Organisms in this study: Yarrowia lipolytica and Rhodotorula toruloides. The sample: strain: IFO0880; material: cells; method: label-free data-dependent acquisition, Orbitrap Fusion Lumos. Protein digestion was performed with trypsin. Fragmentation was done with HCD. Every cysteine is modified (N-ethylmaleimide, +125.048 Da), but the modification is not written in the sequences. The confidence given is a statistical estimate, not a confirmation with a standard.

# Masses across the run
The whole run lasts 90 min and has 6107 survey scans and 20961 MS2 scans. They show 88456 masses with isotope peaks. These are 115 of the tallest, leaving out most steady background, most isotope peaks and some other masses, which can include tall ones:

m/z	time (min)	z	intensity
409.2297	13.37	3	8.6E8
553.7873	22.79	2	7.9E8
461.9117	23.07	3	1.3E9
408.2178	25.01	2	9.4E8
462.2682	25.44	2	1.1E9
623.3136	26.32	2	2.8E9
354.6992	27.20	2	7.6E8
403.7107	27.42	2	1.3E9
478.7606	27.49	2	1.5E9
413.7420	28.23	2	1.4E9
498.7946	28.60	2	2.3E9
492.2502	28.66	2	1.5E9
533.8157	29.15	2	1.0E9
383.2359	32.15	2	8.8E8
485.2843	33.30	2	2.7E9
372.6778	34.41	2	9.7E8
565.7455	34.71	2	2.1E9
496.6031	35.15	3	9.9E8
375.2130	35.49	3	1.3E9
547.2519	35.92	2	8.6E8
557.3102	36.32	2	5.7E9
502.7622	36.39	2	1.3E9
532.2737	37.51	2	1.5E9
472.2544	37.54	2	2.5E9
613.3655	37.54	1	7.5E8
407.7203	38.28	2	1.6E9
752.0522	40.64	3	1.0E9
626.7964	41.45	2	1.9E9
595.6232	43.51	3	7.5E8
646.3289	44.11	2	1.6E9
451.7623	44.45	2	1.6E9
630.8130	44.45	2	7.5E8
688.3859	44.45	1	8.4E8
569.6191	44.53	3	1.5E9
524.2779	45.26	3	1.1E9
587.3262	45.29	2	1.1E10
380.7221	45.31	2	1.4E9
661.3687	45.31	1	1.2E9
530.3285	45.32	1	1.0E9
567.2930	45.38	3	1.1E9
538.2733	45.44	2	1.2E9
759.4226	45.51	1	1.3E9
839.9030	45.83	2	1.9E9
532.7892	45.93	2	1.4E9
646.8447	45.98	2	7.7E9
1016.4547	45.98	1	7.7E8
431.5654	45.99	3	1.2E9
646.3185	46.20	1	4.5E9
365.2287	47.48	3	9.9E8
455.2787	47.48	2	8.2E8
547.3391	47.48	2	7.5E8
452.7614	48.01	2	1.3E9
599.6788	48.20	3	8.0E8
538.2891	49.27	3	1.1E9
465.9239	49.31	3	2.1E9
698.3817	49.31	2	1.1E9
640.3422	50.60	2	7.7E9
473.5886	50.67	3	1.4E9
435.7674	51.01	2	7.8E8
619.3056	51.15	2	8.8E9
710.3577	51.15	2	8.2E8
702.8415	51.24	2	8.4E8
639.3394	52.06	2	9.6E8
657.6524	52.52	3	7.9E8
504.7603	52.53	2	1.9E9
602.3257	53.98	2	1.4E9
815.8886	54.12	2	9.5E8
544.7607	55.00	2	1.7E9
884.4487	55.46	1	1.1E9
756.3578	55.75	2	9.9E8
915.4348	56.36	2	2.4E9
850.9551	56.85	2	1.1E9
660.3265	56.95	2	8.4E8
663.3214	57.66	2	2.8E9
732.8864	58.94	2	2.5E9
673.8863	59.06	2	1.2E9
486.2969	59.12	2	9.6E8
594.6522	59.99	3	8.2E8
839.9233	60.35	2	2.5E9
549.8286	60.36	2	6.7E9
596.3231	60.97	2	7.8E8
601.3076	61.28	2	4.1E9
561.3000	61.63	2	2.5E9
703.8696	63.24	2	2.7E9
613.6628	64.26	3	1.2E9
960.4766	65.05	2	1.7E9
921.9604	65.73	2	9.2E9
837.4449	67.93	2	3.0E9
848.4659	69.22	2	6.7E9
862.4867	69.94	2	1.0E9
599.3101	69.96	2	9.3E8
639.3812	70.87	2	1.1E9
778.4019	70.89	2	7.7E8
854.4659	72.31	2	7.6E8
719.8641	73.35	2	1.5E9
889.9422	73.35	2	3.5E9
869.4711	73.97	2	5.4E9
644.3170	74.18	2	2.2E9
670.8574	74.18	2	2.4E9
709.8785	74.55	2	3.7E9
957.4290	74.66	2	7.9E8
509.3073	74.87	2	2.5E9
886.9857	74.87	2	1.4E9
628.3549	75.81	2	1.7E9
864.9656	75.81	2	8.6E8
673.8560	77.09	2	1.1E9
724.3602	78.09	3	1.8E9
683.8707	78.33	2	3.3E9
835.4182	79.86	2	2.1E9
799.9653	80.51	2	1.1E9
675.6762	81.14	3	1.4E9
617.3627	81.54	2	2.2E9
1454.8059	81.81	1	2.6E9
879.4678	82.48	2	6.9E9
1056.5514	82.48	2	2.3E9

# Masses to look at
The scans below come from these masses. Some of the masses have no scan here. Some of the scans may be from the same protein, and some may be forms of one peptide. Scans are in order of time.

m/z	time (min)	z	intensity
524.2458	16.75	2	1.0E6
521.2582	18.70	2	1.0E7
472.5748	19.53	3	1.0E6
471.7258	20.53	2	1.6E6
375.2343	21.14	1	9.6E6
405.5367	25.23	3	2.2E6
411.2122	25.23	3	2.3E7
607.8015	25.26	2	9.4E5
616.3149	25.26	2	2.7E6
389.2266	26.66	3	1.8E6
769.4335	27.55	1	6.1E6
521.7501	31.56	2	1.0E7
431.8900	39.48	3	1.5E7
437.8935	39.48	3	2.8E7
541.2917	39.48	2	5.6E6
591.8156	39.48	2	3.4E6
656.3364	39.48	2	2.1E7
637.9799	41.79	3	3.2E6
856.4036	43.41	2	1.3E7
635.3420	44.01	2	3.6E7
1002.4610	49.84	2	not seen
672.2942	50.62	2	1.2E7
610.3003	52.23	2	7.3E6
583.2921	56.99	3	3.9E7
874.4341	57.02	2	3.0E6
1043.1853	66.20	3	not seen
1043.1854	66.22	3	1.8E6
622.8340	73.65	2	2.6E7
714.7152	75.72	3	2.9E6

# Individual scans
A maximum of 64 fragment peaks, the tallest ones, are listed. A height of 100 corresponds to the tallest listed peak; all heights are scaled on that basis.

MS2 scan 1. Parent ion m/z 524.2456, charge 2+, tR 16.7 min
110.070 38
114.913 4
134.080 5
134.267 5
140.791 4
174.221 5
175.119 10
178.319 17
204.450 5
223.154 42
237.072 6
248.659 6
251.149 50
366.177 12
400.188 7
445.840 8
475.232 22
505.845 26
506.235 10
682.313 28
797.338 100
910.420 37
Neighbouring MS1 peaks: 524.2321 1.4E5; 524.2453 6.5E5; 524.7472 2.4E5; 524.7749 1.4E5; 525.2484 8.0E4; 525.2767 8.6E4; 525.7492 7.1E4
Peptide matches:
1) HLDGAESYR, 99%
Peak labels: 175.12 y1, 682.31 y6, 797.34 y7, 910.42 y8, 251.15 b2, 366.18 b3, 223.15 a2, 110.07 imm H

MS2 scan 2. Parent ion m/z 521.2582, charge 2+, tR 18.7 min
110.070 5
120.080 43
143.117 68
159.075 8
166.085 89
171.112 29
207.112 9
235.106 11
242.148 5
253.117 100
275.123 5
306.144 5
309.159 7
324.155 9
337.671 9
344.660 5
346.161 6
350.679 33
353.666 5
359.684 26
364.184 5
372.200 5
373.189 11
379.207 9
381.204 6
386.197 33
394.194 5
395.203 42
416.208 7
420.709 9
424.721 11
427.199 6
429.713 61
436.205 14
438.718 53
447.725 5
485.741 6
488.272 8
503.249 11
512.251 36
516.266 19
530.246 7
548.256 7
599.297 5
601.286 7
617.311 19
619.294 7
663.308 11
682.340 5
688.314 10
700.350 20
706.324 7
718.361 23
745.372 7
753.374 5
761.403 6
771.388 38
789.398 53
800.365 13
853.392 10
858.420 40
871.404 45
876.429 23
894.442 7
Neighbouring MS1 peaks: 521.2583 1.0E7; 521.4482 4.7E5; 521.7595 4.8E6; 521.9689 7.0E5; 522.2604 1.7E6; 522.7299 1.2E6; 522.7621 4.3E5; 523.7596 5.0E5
Peptide matches:
1) AVAHHTTASF, 99%
Peak labels: 166.09 y1, 253.12 y2, 324.16 y3, 663.31 y6, 800.37 y7, 871.40 y8, 436.21 y8++, 485.74 y9++, 171.11 b2, 242.15 b3, 379.21 b4, 516.27 b5, 617.31 b6, 309.16 b6++, 718.36 b7, 359.68 b7++, 789.40 b8, 395.20 b8++, 876.43 b9, 438.72 b9++, 235.11 y2-H2O, 306.14 y3-H2O, 853.39 y8-H2O, 427.20 y8-H2O++, 599.30 b6-H2O, 700.35 b7-H2O, 350.68 b7-H2O++, 771.39 b8-H2O, 386.20 b8-H2O++, 858.42 b9-H2O, 429.71 b9-H2O++, 143.12 a2, 488.27 a5, 761.40 a8, 512.25 p-H2O++, 159.08 int(AS), 275.12 int(HH), 346.16 int(AHH), 110.07 imm H, 120.08 imm F

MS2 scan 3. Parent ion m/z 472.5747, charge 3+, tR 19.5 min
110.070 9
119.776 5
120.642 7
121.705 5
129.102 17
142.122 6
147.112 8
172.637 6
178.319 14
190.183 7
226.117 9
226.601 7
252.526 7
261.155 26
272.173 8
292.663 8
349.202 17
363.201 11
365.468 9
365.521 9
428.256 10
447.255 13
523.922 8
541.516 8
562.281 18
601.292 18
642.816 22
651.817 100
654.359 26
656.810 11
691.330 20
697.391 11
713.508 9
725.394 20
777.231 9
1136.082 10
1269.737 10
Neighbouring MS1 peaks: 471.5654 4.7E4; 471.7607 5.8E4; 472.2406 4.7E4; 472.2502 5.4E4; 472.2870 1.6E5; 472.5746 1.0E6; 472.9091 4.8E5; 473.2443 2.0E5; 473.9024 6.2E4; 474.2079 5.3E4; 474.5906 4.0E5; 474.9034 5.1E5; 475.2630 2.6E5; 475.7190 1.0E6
Peptide matches:
1) KVGGTGPGAGTGEAEK, 60%
2) none of these, 40%
Peak labels: 147.11 y1, 691.33 y7, 654.36 b8, 725.39 b9, 363.20 b9++, 129.10 y1-H2O, 562.28 b14-NH3++, 226.12 int(PGA)

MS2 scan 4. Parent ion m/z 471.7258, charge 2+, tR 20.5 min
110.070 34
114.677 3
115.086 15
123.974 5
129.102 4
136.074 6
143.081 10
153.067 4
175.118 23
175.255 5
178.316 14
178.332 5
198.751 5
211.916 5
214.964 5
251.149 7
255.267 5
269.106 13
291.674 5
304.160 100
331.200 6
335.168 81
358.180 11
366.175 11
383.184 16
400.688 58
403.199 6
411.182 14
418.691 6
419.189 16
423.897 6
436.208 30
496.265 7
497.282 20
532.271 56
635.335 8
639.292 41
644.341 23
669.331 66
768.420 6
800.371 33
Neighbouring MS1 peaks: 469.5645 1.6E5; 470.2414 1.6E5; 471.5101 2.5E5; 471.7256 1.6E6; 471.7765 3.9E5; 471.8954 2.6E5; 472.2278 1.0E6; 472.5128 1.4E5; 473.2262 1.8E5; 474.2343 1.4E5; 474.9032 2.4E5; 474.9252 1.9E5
Peptide matches:
1) AAMHLDER, 99%
Peak labels: 175.12 y1, 304.16 y2, 419.19 y3, 532.27 y4, 669.33 y5, 335.17 y5++, 800.37 y6, 400.69 y6++, 436.21 y7++, 143.08 b2, 411.18 b4, 639.29 b6, 115.09 a2, 383.18 a4, 251.15 int(HL), 269.11 int(MH), 366.18 int(HLD), 110.07 imm H

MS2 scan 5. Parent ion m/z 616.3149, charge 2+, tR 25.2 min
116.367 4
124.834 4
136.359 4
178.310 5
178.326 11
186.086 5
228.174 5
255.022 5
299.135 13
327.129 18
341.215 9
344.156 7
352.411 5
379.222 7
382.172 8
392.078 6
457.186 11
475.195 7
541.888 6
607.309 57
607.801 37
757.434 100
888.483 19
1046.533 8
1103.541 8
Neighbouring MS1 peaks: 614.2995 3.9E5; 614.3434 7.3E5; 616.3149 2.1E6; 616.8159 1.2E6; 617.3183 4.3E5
Peptide matches:
1) QGSAMPYRPPK, 90%
Peak labels: 341.22 y3, 757.43 y6, 379.22 y6++, 888.48 y7, 1046.53 y9, 186.09 b2, 344.16 b4, 475.20 b5, 327.13 b4-NH3, 457.19 b5-H2O, 607.31 p-H2O++, 607.80 p-NH3++

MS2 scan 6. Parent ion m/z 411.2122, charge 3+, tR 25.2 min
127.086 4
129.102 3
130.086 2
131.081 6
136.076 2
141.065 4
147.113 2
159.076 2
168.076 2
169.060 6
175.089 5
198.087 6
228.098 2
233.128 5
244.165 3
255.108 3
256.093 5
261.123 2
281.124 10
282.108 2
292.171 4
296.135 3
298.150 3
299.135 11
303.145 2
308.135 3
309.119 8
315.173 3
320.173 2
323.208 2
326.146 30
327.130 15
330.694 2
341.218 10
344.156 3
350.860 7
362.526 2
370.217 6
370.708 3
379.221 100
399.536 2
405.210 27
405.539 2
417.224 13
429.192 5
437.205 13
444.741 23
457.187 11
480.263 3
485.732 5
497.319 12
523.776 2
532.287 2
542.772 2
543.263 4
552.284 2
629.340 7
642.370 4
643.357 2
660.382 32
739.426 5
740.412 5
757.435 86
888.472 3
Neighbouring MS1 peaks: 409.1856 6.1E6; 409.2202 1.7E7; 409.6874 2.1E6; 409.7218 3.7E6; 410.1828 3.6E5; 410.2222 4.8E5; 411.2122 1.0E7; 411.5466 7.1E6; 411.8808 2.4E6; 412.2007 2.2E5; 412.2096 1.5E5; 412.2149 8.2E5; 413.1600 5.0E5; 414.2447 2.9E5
Same neutral mass as scan 5, at another charge and at about the same time. The peaks in common include that scan's b4, y3, y6, y6++ and y7.
Peptide matches:
1) QGSAMPYRPPK, 99%
Peak labels: 147.11 y1, 244.17 y2, 341.22 y3, 497.32 y4, 660.38 y5, 330.69 y5++, 757.44 y6, 379.22 y6++, 888.47 y7, 444.74 y7++, 480.26 y8++, 523.78 y9++, 552.28 y10++, 344.16 b4, 543.26 b10++, 129.10 y1-H2O, 130.09 y1-NH3, 323.21 y3-H2O, 643.36 y5-NH3, 740.41 y6-NH3, 370.71 y6-NH3++, 168.08 b2-H2O, 169.06 b2-NH3, 255.11 b3-H2O, 256.09 b3-NH3, 326.15 b4-H2O, 327.13 b4-NH3, 457.19 b5-H2O, 437.21 b8-H2O++, 485.73 b9-H2O++, 405.21 p-H2O+++, 405.54 p-NH3+++, 131.08 int(SA-CO), 141.07 int(SA-H2O), 159.08 int(SA), 233.13 int(PY-CO), 261.12 int(PY), 320.17 int(YR), 417.22 int(PYR), 136.08 imm Y

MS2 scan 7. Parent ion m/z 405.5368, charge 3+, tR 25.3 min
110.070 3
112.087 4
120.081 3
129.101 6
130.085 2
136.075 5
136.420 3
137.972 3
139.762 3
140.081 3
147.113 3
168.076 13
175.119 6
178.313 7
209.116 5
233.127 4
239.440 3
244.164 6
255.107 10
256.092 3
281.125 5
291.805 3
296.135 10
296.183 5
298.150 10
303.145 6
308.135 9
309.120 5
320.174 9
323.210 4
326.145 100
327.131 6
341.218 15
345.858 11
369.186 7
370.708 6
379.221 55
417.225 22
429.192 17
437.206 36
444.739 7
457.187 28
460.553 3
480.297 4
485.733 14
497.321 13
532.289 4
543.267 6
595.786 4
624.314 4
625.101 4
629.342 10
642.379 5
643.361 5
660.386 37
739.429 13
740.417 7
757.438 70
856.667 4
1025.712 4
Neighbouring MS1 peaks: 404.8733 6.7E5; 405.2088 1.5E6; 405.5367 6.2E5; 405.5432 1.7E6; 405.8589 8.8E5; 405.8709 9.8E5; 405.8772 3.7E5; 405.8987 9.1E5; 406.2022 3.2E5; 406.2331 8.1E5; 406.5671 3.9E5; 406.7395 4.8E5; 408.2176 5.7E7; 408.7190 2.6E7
Against scan 6, the neutral mass is about 17.03 Da lighter. The peaks in common include that scan's y1, y2, y3, y4, y5, y6, y6++ and y7++. Shifted by that mass: scan 6's b4 to 327.13.
Peptide matches:
1) (pyro)-QGSAMPYRPPK, 99%
Peak labels: 147.11 y1, 244.16 y2, 341.22 y3, 497.32 y4, 660.39 y5, 757.44 y6, 379.22 y6++, 444.74 y7++, 256.09 b3, 327.13 b4, 129.10 y1-H2O, 130.09 y1-NH3, 323.21 y3-H2O, 480.30 y4-NH3, 643.36 y5-NH3, 740.42 y6-NH3, 370.71 y6-NH3++, 309.12 b4-H2O, 429.19 b8-NH3++, 417.23 int(PYR), 112.09 imm R-NH3, 136.08 imm Y

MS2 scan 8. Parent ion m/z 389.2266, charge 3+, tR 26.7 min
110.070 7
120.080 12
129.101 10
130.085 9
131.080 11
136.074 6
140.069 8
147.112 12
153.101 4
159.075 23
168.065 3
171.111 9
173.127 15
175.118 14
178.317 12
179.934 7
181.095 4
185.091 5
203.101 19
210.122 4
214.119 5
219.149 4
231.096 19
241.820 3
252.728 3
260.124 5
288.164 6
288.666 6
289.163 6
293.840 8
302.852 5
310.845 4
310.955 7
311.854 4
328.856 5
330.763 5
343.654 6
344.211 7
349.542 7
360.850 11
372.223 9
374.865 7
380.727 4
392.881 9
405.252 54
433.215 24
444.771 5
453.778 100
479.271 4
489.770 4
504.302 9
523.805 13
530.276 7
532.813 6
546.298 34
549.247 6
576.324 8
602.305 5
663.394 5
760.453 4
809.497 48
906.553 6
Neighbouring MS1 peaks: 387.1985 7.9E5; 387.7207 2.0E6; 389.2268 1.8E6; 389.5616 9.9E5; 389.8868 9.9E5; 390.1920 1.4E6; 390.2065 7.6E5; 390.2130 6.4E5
Peptide matches:
1) TGTPPARIPGAK, 99%
Peak labels: 147.11 y1, 372.22 y4, 809.50 y8, 405.25 y8++, 906.55 y9, 453.78 y9++, 302.85 y9+++, 504.30 y10++, 532.81 y11++, 159.08 b2, 260.12 b3, 129.10 y1-H2O, 130.09 y1-NH3, 523.81 y11-H2O++, 131.08 a2

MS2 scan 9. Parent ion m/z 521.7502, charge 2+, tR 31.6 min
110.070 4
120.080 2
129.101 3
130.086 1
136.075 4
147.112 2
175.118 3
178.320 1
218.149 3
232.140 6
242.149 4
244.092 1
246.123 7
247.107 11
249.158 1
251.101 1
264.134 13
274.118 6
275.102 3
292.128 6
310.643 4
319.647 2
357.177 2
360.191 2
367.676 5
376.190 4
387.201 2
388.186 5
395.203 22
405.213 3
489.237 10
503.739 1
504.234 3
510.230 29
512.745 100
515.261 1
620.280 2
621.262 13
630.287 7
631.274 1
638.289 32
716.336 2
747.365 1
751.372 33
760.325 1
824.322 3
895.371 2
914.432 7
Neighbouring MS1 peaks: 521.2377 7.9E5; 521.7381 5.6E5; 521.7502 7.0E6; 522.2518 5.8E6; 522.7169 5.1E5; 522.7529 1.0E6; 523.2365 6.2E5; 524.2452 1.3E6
Peptide matches:
1) QYLQDYGR, 99%
Peak labels: 175.12 y1, 232.14 y2, 395.20 y3, 510.23 y4, 638.29 y5, 319.65 y5++, 751.37 y6, 376.19 y6++, 914.43 y7, 292.13 b2, 405.21 b3, 247.11 y4-NH3++, 620.28 y5-H2O, 621.26 y5-NH3, 310.64 y5-H2O++, 367.68 y6-NH3++, 274.12 b2-H2O, 275.10 b2-NH3, 387.20 b3-H2O, 388.19 b3-NH3, 515.26 b4-H2O, 630.29 b5-H2O, 631.27 b5-NH3, 264.13 a2, 512.75 p-H2O++, 242.15 int(LQ), 244.09 int(QD), 357.18 int(LQD), 136.08 imm Y

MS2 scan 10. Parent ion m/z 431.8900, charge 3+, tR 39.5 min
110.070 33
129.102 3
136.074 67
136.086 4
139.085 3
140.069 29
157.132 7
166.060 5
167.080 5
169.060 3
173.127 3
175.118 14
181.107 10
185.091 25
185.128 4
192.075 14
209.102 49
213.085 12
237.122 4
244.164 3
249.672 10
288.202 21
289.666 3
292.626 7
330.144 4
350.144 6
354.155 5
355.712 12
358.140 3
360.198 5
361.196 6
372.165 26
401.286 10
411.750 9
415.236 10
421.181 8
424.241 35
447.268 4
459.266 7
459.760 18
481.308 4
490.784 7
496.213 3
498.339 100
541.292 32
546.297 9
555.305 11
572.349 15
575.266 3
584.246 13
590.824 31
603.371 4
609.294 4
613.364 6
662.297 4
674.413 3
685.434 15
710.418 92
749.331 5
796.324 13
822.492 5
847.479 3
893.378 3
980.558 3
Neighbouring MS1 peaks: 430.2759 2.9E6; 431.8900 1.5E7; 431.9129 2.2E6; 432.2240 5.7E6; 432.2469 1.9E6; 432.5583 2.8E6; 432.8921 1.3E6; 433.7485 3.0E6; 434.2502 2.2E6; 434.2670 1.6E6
Peptide matches:
1) (pyro)-ETYAHPDPLIR, 70%
2) none of these, 30%
Peak labels: 175.12 y1, 288.20 y2, 401.29 y3, 498.34 y4, 249.67 y4++, 613.36 y5, 710.42 y6, 355.71 y6++, 847.48 y7, 424.24 y7++, 459.76 y8++, 541.29 y9++, 361.20 y9+++, 213.09 b2, 584.25 b5, 292.63 b5++, 796.32 b7, 893.38 b8, 481.31 y4-NH3, 415.24 y7-H2O++, 358.14 b3-H2O, 185.09 a2, 181.11 int(AH-CO), 209.10 int(AH), 350.14 int(HPD), 372.17 int(YAH), 421.18 int(AHPD), 110.07 imm H, 136.07 imm Y

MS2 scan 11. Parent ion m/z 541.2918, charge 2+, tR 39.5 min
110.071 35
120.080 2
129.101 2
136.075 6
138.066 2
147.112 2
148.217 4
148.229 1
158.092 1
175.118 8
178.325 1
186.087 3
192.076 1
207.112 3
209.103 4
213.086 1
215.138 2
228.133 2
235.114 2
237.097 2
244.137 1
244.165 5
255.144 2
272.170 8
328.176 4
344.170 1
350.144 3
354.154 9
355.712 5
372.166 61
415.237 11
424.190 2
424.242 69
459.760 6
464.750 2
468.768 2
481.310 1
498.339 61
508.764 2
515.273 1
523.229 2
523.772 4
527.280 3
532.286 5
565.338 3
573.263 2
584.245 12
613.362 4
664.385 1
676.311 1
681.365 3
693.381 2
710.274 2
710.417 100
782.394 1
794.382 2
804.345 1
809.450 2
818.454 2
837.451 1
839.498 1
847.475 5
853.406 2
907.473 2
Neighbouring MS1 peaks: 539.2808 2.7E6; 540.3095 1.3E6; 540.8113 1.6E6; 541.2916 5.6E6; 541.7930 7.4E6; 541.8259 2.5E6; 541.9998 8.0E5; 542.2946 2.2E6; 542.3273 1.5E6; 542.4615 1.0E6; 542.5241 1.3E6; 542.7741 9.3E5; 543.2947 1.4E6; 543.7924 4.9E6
Peptide matches:
1) YAHPDPLIR, 99%
Peak labels: 175.12 y1, 498.34 y4, 613.36 y5, 710.42 y6, 355.71 y6++, 847.48 y7, 424.24 y7++, 459.76 y8++, 372.17 b3, 235.11 b4++, 584.25 b5, 794.38 b7, 907.47 b8, 158.09 y1-NH3, 481.31 y4-NH3, 415.24 y7-H2O++, 354.15 b3-H2O, 207.11 a2, 344.17 a3, 532.29 p-H2O++, 209.10 int(AH), 213.09 int(PD), 350.14 int(HPD), 110.07 imm H, 136.08 imm Y

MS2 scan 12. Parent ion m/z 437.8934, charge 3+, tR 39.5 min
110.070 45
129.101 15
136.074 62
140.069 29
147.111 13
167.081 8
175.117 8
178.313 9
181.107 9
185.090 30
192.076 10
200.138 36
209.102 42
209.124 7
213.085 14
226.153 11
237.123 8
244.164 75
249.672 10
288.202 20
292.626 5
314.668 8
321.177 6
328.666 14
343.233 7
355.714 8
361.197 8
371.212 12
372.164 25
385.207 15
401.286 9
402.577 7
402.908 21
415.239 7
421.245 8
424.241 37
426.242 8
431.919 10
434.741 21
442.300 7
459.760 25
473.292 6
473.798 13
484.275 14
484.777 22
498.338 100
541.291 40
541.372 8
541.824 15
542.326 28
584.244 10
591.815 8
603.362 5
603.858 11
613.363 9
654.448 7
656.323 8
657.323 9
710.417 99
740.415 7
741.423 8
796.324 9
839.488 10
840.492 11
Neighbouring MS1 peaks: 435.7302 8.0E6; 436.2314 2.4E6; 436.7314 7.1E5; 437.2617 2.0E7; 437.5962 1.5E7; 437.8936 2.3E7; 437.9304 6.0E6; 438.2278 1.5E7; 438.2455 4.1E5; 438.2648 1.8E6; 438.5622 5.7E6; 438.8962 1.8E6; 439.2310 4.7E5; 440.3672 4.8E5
Compared with scan 11, this peptide measures about 230.09 Da heavier. The two peak together, so the shorter may have broken off the longer in the ion source. The peaks in common include scan 11's y1, y4, y5, y6, y6++, y7++ and y8++.
Peptide matches:
1) ETYAHPDPLIR, 99%
Peak labels: 175.12 y1, 288.20 y2, 401.29 y3, 498.34 y4, 249.67 y4++, 613.36 y5, 710.42 y6, 355.71 y6++, 424.24 y7++, 459.76 y8++, 541.29 y9++, 361.20 y9+++, 591.82 y10++, 415.24 y7-H2O++, 213.09 b2-H2O, 584.24 b5-H2O, 292.63 b5-H2O++, 796.32 b7-H2O, 181.11 int(AH-CO), 209.10 int(AH), 372.16 int(YAH), 110.07 imm H, 136.07 imm Y
Another precursor seems to contribute: NIHGPHLVVVPK, 3+, precursor 437.26. Ions: 147.11 y1, 244.16 y2, 343.23 y3, 442.30 y4, 541.37 y5, 654.45 y6, 656.32 b6

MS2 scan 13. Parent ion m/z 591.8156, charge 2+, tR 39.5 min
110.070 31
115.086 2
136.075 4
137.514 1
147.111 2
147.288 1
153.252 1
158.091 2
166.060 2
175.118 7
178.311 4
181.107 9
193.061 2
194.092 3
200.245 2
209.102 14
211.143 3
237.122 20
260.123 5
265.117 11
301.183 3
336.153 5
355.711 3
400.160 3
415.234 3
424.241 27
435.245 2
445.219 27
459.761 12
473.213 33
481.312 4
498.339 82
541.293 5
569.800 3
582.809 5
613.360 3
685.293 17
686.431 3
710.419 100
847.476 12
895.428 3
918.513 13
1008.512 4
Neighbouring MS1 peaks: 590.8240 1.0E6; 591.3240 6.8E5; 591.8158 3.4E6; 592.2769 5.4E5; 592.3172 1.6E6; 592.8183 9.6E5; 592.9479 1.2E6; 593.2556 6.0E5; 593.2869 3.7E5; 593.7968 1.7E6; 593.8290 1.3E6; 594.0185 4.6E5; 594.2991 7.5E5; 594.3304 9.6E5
Against scan 11, this peptide measures about 101.05 Da heavier. The two peak together, so the shorter may have broken off the longer in the ion source. Recurring here: that scan's y1, y4, y5, y6, y6++, y7, y7++ and y8++. Moved by the same mass: scan 11's b3 to 473.21 (b4 here), b5 to 685.29 (b6 here), b7 to 895.43 (b8 here), b8 to 1008.51 (b9 here).
Peptide matches:
1) TYAHPDPLIR, 99%
Peak labels: 175.12 y1, 498.34 y4, 613.36 y5, 710.42 y6, 355.71 y6++, 847.48 y7, 424.24 y7++, 918.51 y8, 459.76 y8++, 541.29 y9++, 265.12 b2, 336.15 b3, 473.21 b4, 685.29 b6, 895.43 b8, 1008.51 b9, 158.09 y1-NH3, 481.31 y4-NH3, 415.23 y7-H2O++, 237.12 a2, 445.22 a4, 582.81 p-H2O++, 181.11 int(AH-CO), 209.10 int(AH), 211.14 int(PL), 110.07 imm H, 136.08 imm Y

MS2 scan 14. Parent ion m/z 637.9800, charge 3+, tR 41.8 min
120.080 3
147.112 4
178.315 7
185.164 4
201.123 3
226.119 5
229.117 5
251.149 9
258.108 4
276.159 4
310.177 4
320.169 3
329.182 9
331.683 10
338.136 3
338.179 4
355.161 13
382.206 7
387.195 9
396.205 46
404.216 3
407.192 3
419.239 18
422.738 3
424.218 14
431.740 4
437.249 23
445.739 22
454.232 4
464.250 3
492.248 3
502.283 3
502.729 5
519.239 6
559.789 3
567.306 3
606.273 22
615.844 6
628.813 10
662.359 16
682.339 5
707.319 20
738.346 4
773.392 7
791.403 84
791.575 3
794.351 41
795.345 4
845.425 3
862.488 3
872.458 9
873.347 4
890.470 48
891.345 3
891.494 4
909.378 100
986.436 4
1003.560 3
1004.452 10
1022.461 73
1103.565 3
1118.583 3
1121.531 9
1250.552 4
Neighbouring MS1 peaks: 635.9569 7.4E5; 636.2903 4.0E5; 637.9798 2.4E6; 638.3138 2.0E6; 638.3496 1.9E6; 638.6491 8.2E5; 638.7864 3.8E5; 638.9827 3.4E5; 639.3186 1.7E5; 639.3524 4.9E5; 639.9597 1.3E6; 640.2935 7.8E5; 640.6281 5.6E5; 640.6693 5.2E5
Peptide matches: no confident match

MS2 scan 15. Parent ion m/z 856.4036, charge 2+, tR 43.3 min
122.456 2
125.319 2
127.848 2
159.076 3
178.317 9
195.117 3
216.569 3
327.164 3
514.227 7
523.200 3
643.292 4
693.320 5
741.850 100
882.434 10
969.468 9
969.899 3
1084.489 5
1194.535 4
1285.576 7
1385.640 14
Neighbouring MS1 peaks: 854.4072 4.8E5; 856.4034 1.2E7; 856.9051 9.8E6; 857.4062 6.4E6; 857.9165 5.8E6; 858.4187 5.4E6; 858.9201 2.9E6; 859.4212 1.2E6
Peptide matches:
1) TGAPPGFDSPGPVQDGGR, 90%
Peak labels: 882.43 y9, 969.47 y10, 1084.49 y11, 1385.64 y14, 693.32 y14++, 741.85 y15++, 159.08 b2, 327.16 b4, 514.23 y5-H2O

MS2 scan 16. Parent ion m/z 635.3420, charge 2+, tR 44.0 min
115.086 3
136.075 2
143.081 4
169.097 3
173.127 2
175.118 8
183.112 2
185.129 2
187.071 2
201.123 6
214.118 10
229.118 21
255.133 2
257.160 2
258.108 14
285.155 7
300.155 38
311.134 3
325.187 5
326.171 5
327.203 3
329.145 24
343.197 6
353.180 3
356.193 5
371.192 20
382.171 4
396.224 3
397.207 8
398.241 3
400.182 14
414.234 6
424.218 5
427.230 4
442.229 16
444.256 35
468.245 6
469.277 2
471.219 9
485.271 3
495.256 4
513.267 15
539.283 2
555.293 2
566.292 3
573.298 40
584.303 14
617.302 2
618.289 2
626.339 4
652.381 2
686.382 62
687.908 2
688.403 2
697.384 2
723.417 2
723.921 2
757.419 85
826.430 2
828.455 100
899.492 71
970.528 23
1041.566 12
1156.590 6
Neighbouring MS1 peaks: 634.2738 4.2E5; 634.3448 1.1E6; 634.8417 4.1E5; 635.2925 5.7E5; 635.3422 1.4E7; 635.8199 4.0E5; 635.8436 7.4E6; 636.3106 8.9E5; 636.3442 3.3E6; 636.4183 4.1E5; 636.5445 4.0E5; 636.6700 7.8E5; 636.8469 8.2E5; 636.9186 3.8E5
Peptide matches:
1) LDAAAAAIEPTAR, 99%
Peak labels: 175.12 y1, 444.26 y4, 573.30 y5, 686.38 y6, 757.42 y7, 828.46 y8, 899.49 y9, 970.53 y10, 1041.57 y11, 1156.59 y12, 229.12 b2, 300.16 b3, 371.19 b4, 442.23 b5, 513.27 b6, 584.30 b7, 697.38 b8, 826.43 b9, 427.23 y4-NH3, 555.29 y5-H2O, 353.18 b4-H2O, 424.22 b5-H2O, 495.26 b6-H2O, 566.29 b7-H2O, 201.12 a2, 343.20 a4, 414.23 a5, 485.27 a6, 626.34 p-H2O++, 115.09 int(AA-CO), 143.08 int(AA), 185.13 int(AI), 187.07 int(DA), 214.12 int(AAA), 258.11 int(DAA), 285.16 int(AAAA), 327.20 int(AAAI), 329.15 int(DAAA)

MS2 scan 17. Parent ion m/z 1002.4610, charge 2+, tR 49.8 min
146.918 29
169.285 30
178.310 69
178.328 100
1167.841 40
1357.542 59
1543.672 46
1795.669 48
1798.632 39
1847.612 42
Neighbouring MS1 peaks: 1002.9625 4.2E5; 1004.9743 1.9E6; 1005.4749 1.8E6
Peptide matches:
1) VVYVSVDSDEASYEANTR, 60%
2) none of these, 40%
Peak labels: 1357.54 y12, 1543.67 b14

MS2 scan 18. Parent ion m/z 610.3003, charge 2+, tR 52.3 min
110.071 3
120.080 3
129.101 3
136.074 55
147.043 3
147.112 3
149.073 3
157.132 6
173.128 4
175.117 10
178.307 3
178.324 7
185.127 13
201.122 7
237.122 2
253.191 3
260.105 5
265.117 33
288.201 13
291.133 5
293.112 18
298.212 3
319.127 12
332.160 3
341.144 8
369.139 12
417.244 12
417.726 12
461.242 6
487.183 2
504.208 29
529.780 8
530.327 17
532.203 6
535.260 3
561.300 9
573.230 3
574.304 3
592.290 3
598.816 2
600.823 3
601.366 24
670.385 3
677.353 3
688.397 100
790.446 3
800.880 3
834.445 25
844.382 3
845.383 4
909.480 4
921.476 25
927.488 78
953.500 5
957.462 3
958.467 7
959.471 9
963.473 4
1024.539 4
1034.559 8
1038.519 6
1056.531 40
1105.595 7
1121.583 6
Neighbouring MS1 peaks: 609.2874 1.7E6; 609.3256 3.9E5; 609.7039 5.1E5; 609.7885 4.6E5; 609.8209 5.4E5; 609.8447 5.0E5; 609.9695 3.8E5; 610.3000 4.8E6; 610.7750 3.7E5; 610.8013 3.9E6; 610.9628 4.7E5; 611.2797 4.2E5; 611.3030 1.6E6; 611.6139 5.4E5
Peptide matches: unknown
Part of the spectrum fits: IAISPNTAIYR, 2+, precursor 609.84. Ions: 175.12 y1, 185.13 b2, 298.21 b3, 834.45 y7, 921.48 y8, 1034.56 y9, 1105.60 y10

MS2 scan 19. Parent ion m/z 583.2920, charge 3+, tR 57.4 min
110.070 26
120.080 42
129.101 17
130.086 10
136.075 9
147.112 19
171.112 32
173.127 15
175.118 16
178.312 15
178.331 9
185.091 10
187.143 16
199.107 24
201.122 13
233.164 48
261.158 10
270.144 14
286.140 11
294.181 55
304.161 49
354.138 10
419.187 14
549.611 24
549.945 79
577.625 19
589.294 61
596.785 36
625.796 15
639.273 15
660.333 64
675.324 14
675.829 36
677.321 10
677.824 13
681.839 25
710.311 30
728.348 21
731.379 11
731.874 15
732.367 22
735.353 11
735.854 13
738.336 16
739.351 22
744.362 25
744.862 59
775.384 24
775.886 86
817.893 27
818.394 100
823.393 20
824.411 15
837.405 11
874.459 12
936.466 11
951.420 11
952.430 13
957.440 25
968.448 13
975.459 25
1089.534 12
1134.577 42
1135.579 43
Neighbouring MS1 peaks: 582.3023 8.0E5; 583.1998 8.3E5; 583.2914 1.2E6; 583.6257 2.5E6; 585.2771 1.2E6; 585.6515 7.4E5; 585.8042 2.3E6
Peptide matches:
1) LFESHPYTIAGIDER, 99%
Peak labels: 175.12 y1, 304.16 y2, 419.19 y3, 589.29 y5, 660.33 y6, 874.46 y8, 1134.58 y10, 744.36 y13++, 817.89 y14++, 261.16 b2, 975.46 b8, 286.14 y5-H2O++, 735.35 y13-H2O++, 735.85 y13-NH3++, 957.44 b8-H2O, 233.16 a2, 577.63 p-NH3+++, 354.14 int(ESH), 110.07 imm H, 120.08 imm F, 136.08 imm Y, 1135.58 y10 isotope

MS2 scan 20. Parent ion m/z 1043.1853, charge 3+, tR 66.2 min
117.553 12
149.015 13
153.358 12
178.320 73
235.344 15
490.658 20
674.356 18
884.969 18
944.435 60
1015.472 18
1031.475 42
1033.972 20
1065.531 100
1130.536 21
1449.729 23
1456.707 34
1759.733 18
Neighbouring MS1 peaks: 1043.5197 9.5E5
Peptide matches:
1) QTPIADMQLPPHQLTPSAAVSPAPTNDSSR, 60%
2) none of these, 40%
Peak labels: 944.44 y9, 1031.48 y10, 1130.54 y11, 1456.71 y15, 1065.53 y21++, 1449.73 y28++, 884.97 b16++

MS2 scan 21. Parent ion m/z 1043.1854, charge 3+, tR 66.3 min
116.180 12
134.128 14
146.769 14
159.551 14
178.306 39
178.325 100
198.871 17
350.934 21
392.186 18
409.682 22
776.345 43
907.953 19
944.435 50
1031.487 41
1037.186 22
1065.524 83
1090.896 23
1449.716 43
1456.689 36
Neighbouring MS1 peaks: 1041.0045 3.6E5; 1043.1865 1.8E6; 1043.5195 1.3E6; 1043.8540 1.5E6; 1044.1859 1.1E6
Peptide matches:
1) QTPIADMQLPPHQLTPSAAVSPAPTNDSSR, 60%
2) none of these, 40%
Peak labels: 776.35 y7, 944.44 y9, 1456.69 y15, 1065.52 y21++, 1449.72 y28++, 1037.19 p-H2O+++

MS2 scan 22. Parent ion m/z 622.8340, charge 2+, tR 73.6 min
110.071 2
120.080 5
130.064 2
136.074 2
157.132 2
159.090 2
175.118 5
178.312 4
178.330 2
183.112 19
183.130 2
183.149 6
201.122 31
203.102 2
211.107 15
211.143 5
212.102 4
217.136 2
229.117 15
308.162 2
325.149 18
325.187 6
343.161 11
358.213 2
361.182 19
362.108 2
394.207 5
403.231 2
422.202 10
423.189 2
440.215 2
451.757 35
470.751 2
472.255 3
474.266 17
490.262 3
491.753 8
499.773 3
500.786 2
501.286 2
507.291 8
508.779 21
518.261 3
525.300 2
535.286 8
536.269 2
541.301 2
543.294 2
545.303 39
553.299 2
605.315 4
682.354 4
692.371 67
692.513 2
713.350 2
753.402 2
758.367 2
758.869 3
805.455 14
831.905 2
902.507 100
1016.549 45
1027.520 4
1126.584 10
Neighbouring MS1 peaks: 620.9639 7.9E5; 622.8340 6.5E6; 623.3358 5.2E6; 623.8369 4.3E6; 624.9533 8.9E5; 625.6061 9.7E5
Peptide matches:
1) EVNPLFALGER, 99%
Peak labels: 175.12 y1, 361.18 y3, 474.27 y4, 545.30 y5, 692.37 y6, 805.46 y7, 403.23 y7++, 902.51 y8, 451.76 y8++, 1016.55 y9, 508.78 y9++, 229.12 b2, 343.16 b3, 440.22 b4, 553.30 b5, 499.77 y9-H2O++, 211.11 b2-H2O, 325.15 b3-H2O, 422.20 b4-H2O, 423.19 b4-NH3, 535.29 b5-H2O, 536.27 b5-NH3, 682.35 b6-H2O, 201.12 a2, 525.30 a5, 183.15 int(PL-CO), 211.14 int(PL), 212.10 int(NP), 325.19 int(NPL), 358.21 int(PLF), 472.26 int(NPLF), 120.08 imm F

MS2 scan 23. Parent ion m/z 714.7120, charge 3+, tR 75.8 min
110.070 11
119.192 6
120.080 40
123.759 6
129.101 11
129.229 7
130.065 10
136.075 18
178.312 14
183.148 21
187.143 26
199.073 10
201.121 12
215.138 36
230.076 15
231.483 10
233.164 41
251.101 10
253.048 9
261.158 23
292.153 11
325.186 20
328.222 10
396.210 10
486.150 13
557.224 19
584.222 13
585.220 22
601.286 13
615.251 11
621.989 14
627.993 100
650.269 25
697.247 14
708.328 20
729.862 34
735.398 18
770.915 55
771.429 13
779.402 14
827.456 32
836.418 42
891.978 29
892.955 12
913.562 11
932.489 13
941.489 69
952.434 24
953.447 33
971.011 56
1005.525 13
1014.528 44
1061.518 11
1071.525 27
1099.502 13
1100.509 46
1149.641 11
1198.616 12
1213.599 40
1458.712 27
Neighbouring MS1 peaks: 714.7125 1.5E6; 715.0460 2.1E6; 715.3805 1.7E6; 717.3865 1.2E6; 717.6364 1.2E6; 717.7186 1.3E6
Peptide matches:
1) ISSAEIASICQAAGLQAVRK selected as M+1, 90%
Peak labels: 913.56 y9, 735.40 y13++, 770.92 y14++, 827.46 y15++, 891.98 y16++, 971.01 y18++, 1014.53 y19++, 201.12 b2, 129.10 y1-H2O, 1005.53 y19-H2O++

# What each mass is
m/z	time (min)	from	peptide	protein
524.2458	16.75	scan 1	HLDGAESYR	BY PROTMAP: gi|472587808|gb|EMS25304.1| indole-3-acetaldehyde reductase (NADPH) [Rhodosporidium toruloides NP11] gi|647398869|emb|CDR43119.1| RHTO0S07e08504g1_1 [Rhodosporidium toruloides] (A0A0K3CGF4)
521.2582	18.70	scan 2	AVAHHTTASF	26S proteasome regulatory subunit 6B homolog (A0A511KIK3)
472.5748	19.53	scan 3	KVGGTGPGAGTGEAEK (uncertain)	ferric-chelate reductase (NADPH) (A0A061ASR9), if the peptide is right
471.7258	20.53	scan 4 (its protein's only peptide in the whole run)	AAMHLDER	RHTO0S11e01882g1_1 (A0A061BCG9) (rests on one peptide)
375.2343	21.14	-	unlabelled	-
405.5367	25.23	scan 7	(pyro)-QGSAMPYRPPK	Thioredoxin-like fold domain-containing protein (A0A0K3C6I0)
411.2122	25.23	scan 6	QGSAMPYRPPK	Thioredoxin-like fold domain-containing protein (A0A0K3C6I0)
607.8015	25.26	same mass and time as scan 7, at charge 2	(pyro)-QGSAMPYRPPK	Thioredoxin-like fold domain-containing protein (A0A0K3C6I0)
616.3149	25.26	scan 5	QGSAMPYRPPK	Thioredoxin-like fold domain-containing protein (A0A0K3C6I0)
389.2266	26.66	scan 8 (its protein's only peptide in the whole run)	TGTPPARIPGAK	Protein transport protein Sec61 subunit beta (A0A061AF36) (rests on one peptide)
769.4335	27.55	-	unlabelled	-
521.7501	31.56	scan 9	QYLQDYGR	RHTO0S04e00122g1_1 (A0A061AWG8)
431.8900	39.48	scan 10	(pyro)-ETYAHPDPLIR (uncertain)	Thioredoxin-like fold domain-containing protein (A0A0K3C6I0), if the peptide is right
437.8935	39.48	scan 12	ETYAHPDPLIR	Thioredoxin-like fold domain-containing protein (A0A0K3C6I0)
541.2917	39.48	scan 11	YAHPDPLIR	Thioredoxin-like fold domain-containing protein (A0A0K3C6I0)
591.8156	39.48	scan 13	TYAHPDPLIR	Thioredoxin-like fold domain-containing protein (A0A0K3C6I0)
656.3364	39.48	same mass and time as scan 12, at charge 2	ETYAHPDPLIR	Thioredoxin-like fold domain-containing protein (A0A0K3C6I0)
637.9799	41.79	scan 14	unlabelled	-
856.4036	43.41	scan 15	TGAPPGFDSPGPVQDGGR	Uncharacterized protein (A0A0K3CBF9)
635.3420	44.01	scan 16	LDAAAAAIEPTAR	RHTO0S04e00122g1_1 (A0A061AWG8)
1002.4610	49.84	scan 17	VVYVSVDSDEASYEANTR (uncertain)	Thioredoxin-like fold domain-containing protein (A0A0K3C6I0), if the peptide is right
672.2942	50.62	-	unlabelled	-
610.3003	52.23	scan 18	unlabelled	-
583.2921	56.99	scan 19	LFESHPYTIAGIDER	ferric-chelate reductase (NADPH) (A0A061ASR9)
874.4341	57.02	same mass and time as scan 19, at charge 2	LFESHPYTIAGIDER	ferric-chelate reductase (NADPH) (A0A061ASR9)
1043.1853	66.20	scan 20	QTPIADMQLPPHQLTPSAAVSPAPTNDSSR (uncertain)	Uncharacterized protein (A0A0K3CBF9), if the peptide is right
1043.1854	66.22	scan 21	QTPIADMQLPPHQLTPSAAVSPAPTNDSSR (uncertain)	Uncharacterized protein (A0A0K3CBF9), if the peptide is right
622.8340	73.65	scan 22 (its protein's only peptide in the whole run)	EVNPLFALGER	1-phosphatidylinositol-4-phosphate 5-kinase (A0A511KB87) (rests on one peptide)
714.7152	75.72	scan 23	ISSAEIASICQAAGLQAVRK selected as M+1	26S proteasome regulatory subunit 6B homolog (A0A511KIK3)

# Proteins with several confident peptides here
- Scans 2 and 23: 2 peptides of 26S proteasome regulatory subunit 6B homolog (Rt10032_c09g3752, A0A511KIK3). These scans cover residues 213-222 and 365-384 of its 413 residues.
- Scans 5, 6, 7, 11, 12 and 13: 4 peptides of Thioredoxin-like fold domain-containing protein (FGENESH: predicted gene_1.324, A0A0K3C6I0). These scans cover residues 56-77 of its 319 residues. Scans 10 and 17 may belong here too.
- Scans 9 and 16: 2 peptides of RHTO0S04e00122g1_1 (RHTO0S_04e00122g, A0A061AWG8). These scans cover residues 230-237 and 881-893 of its 1015 residues.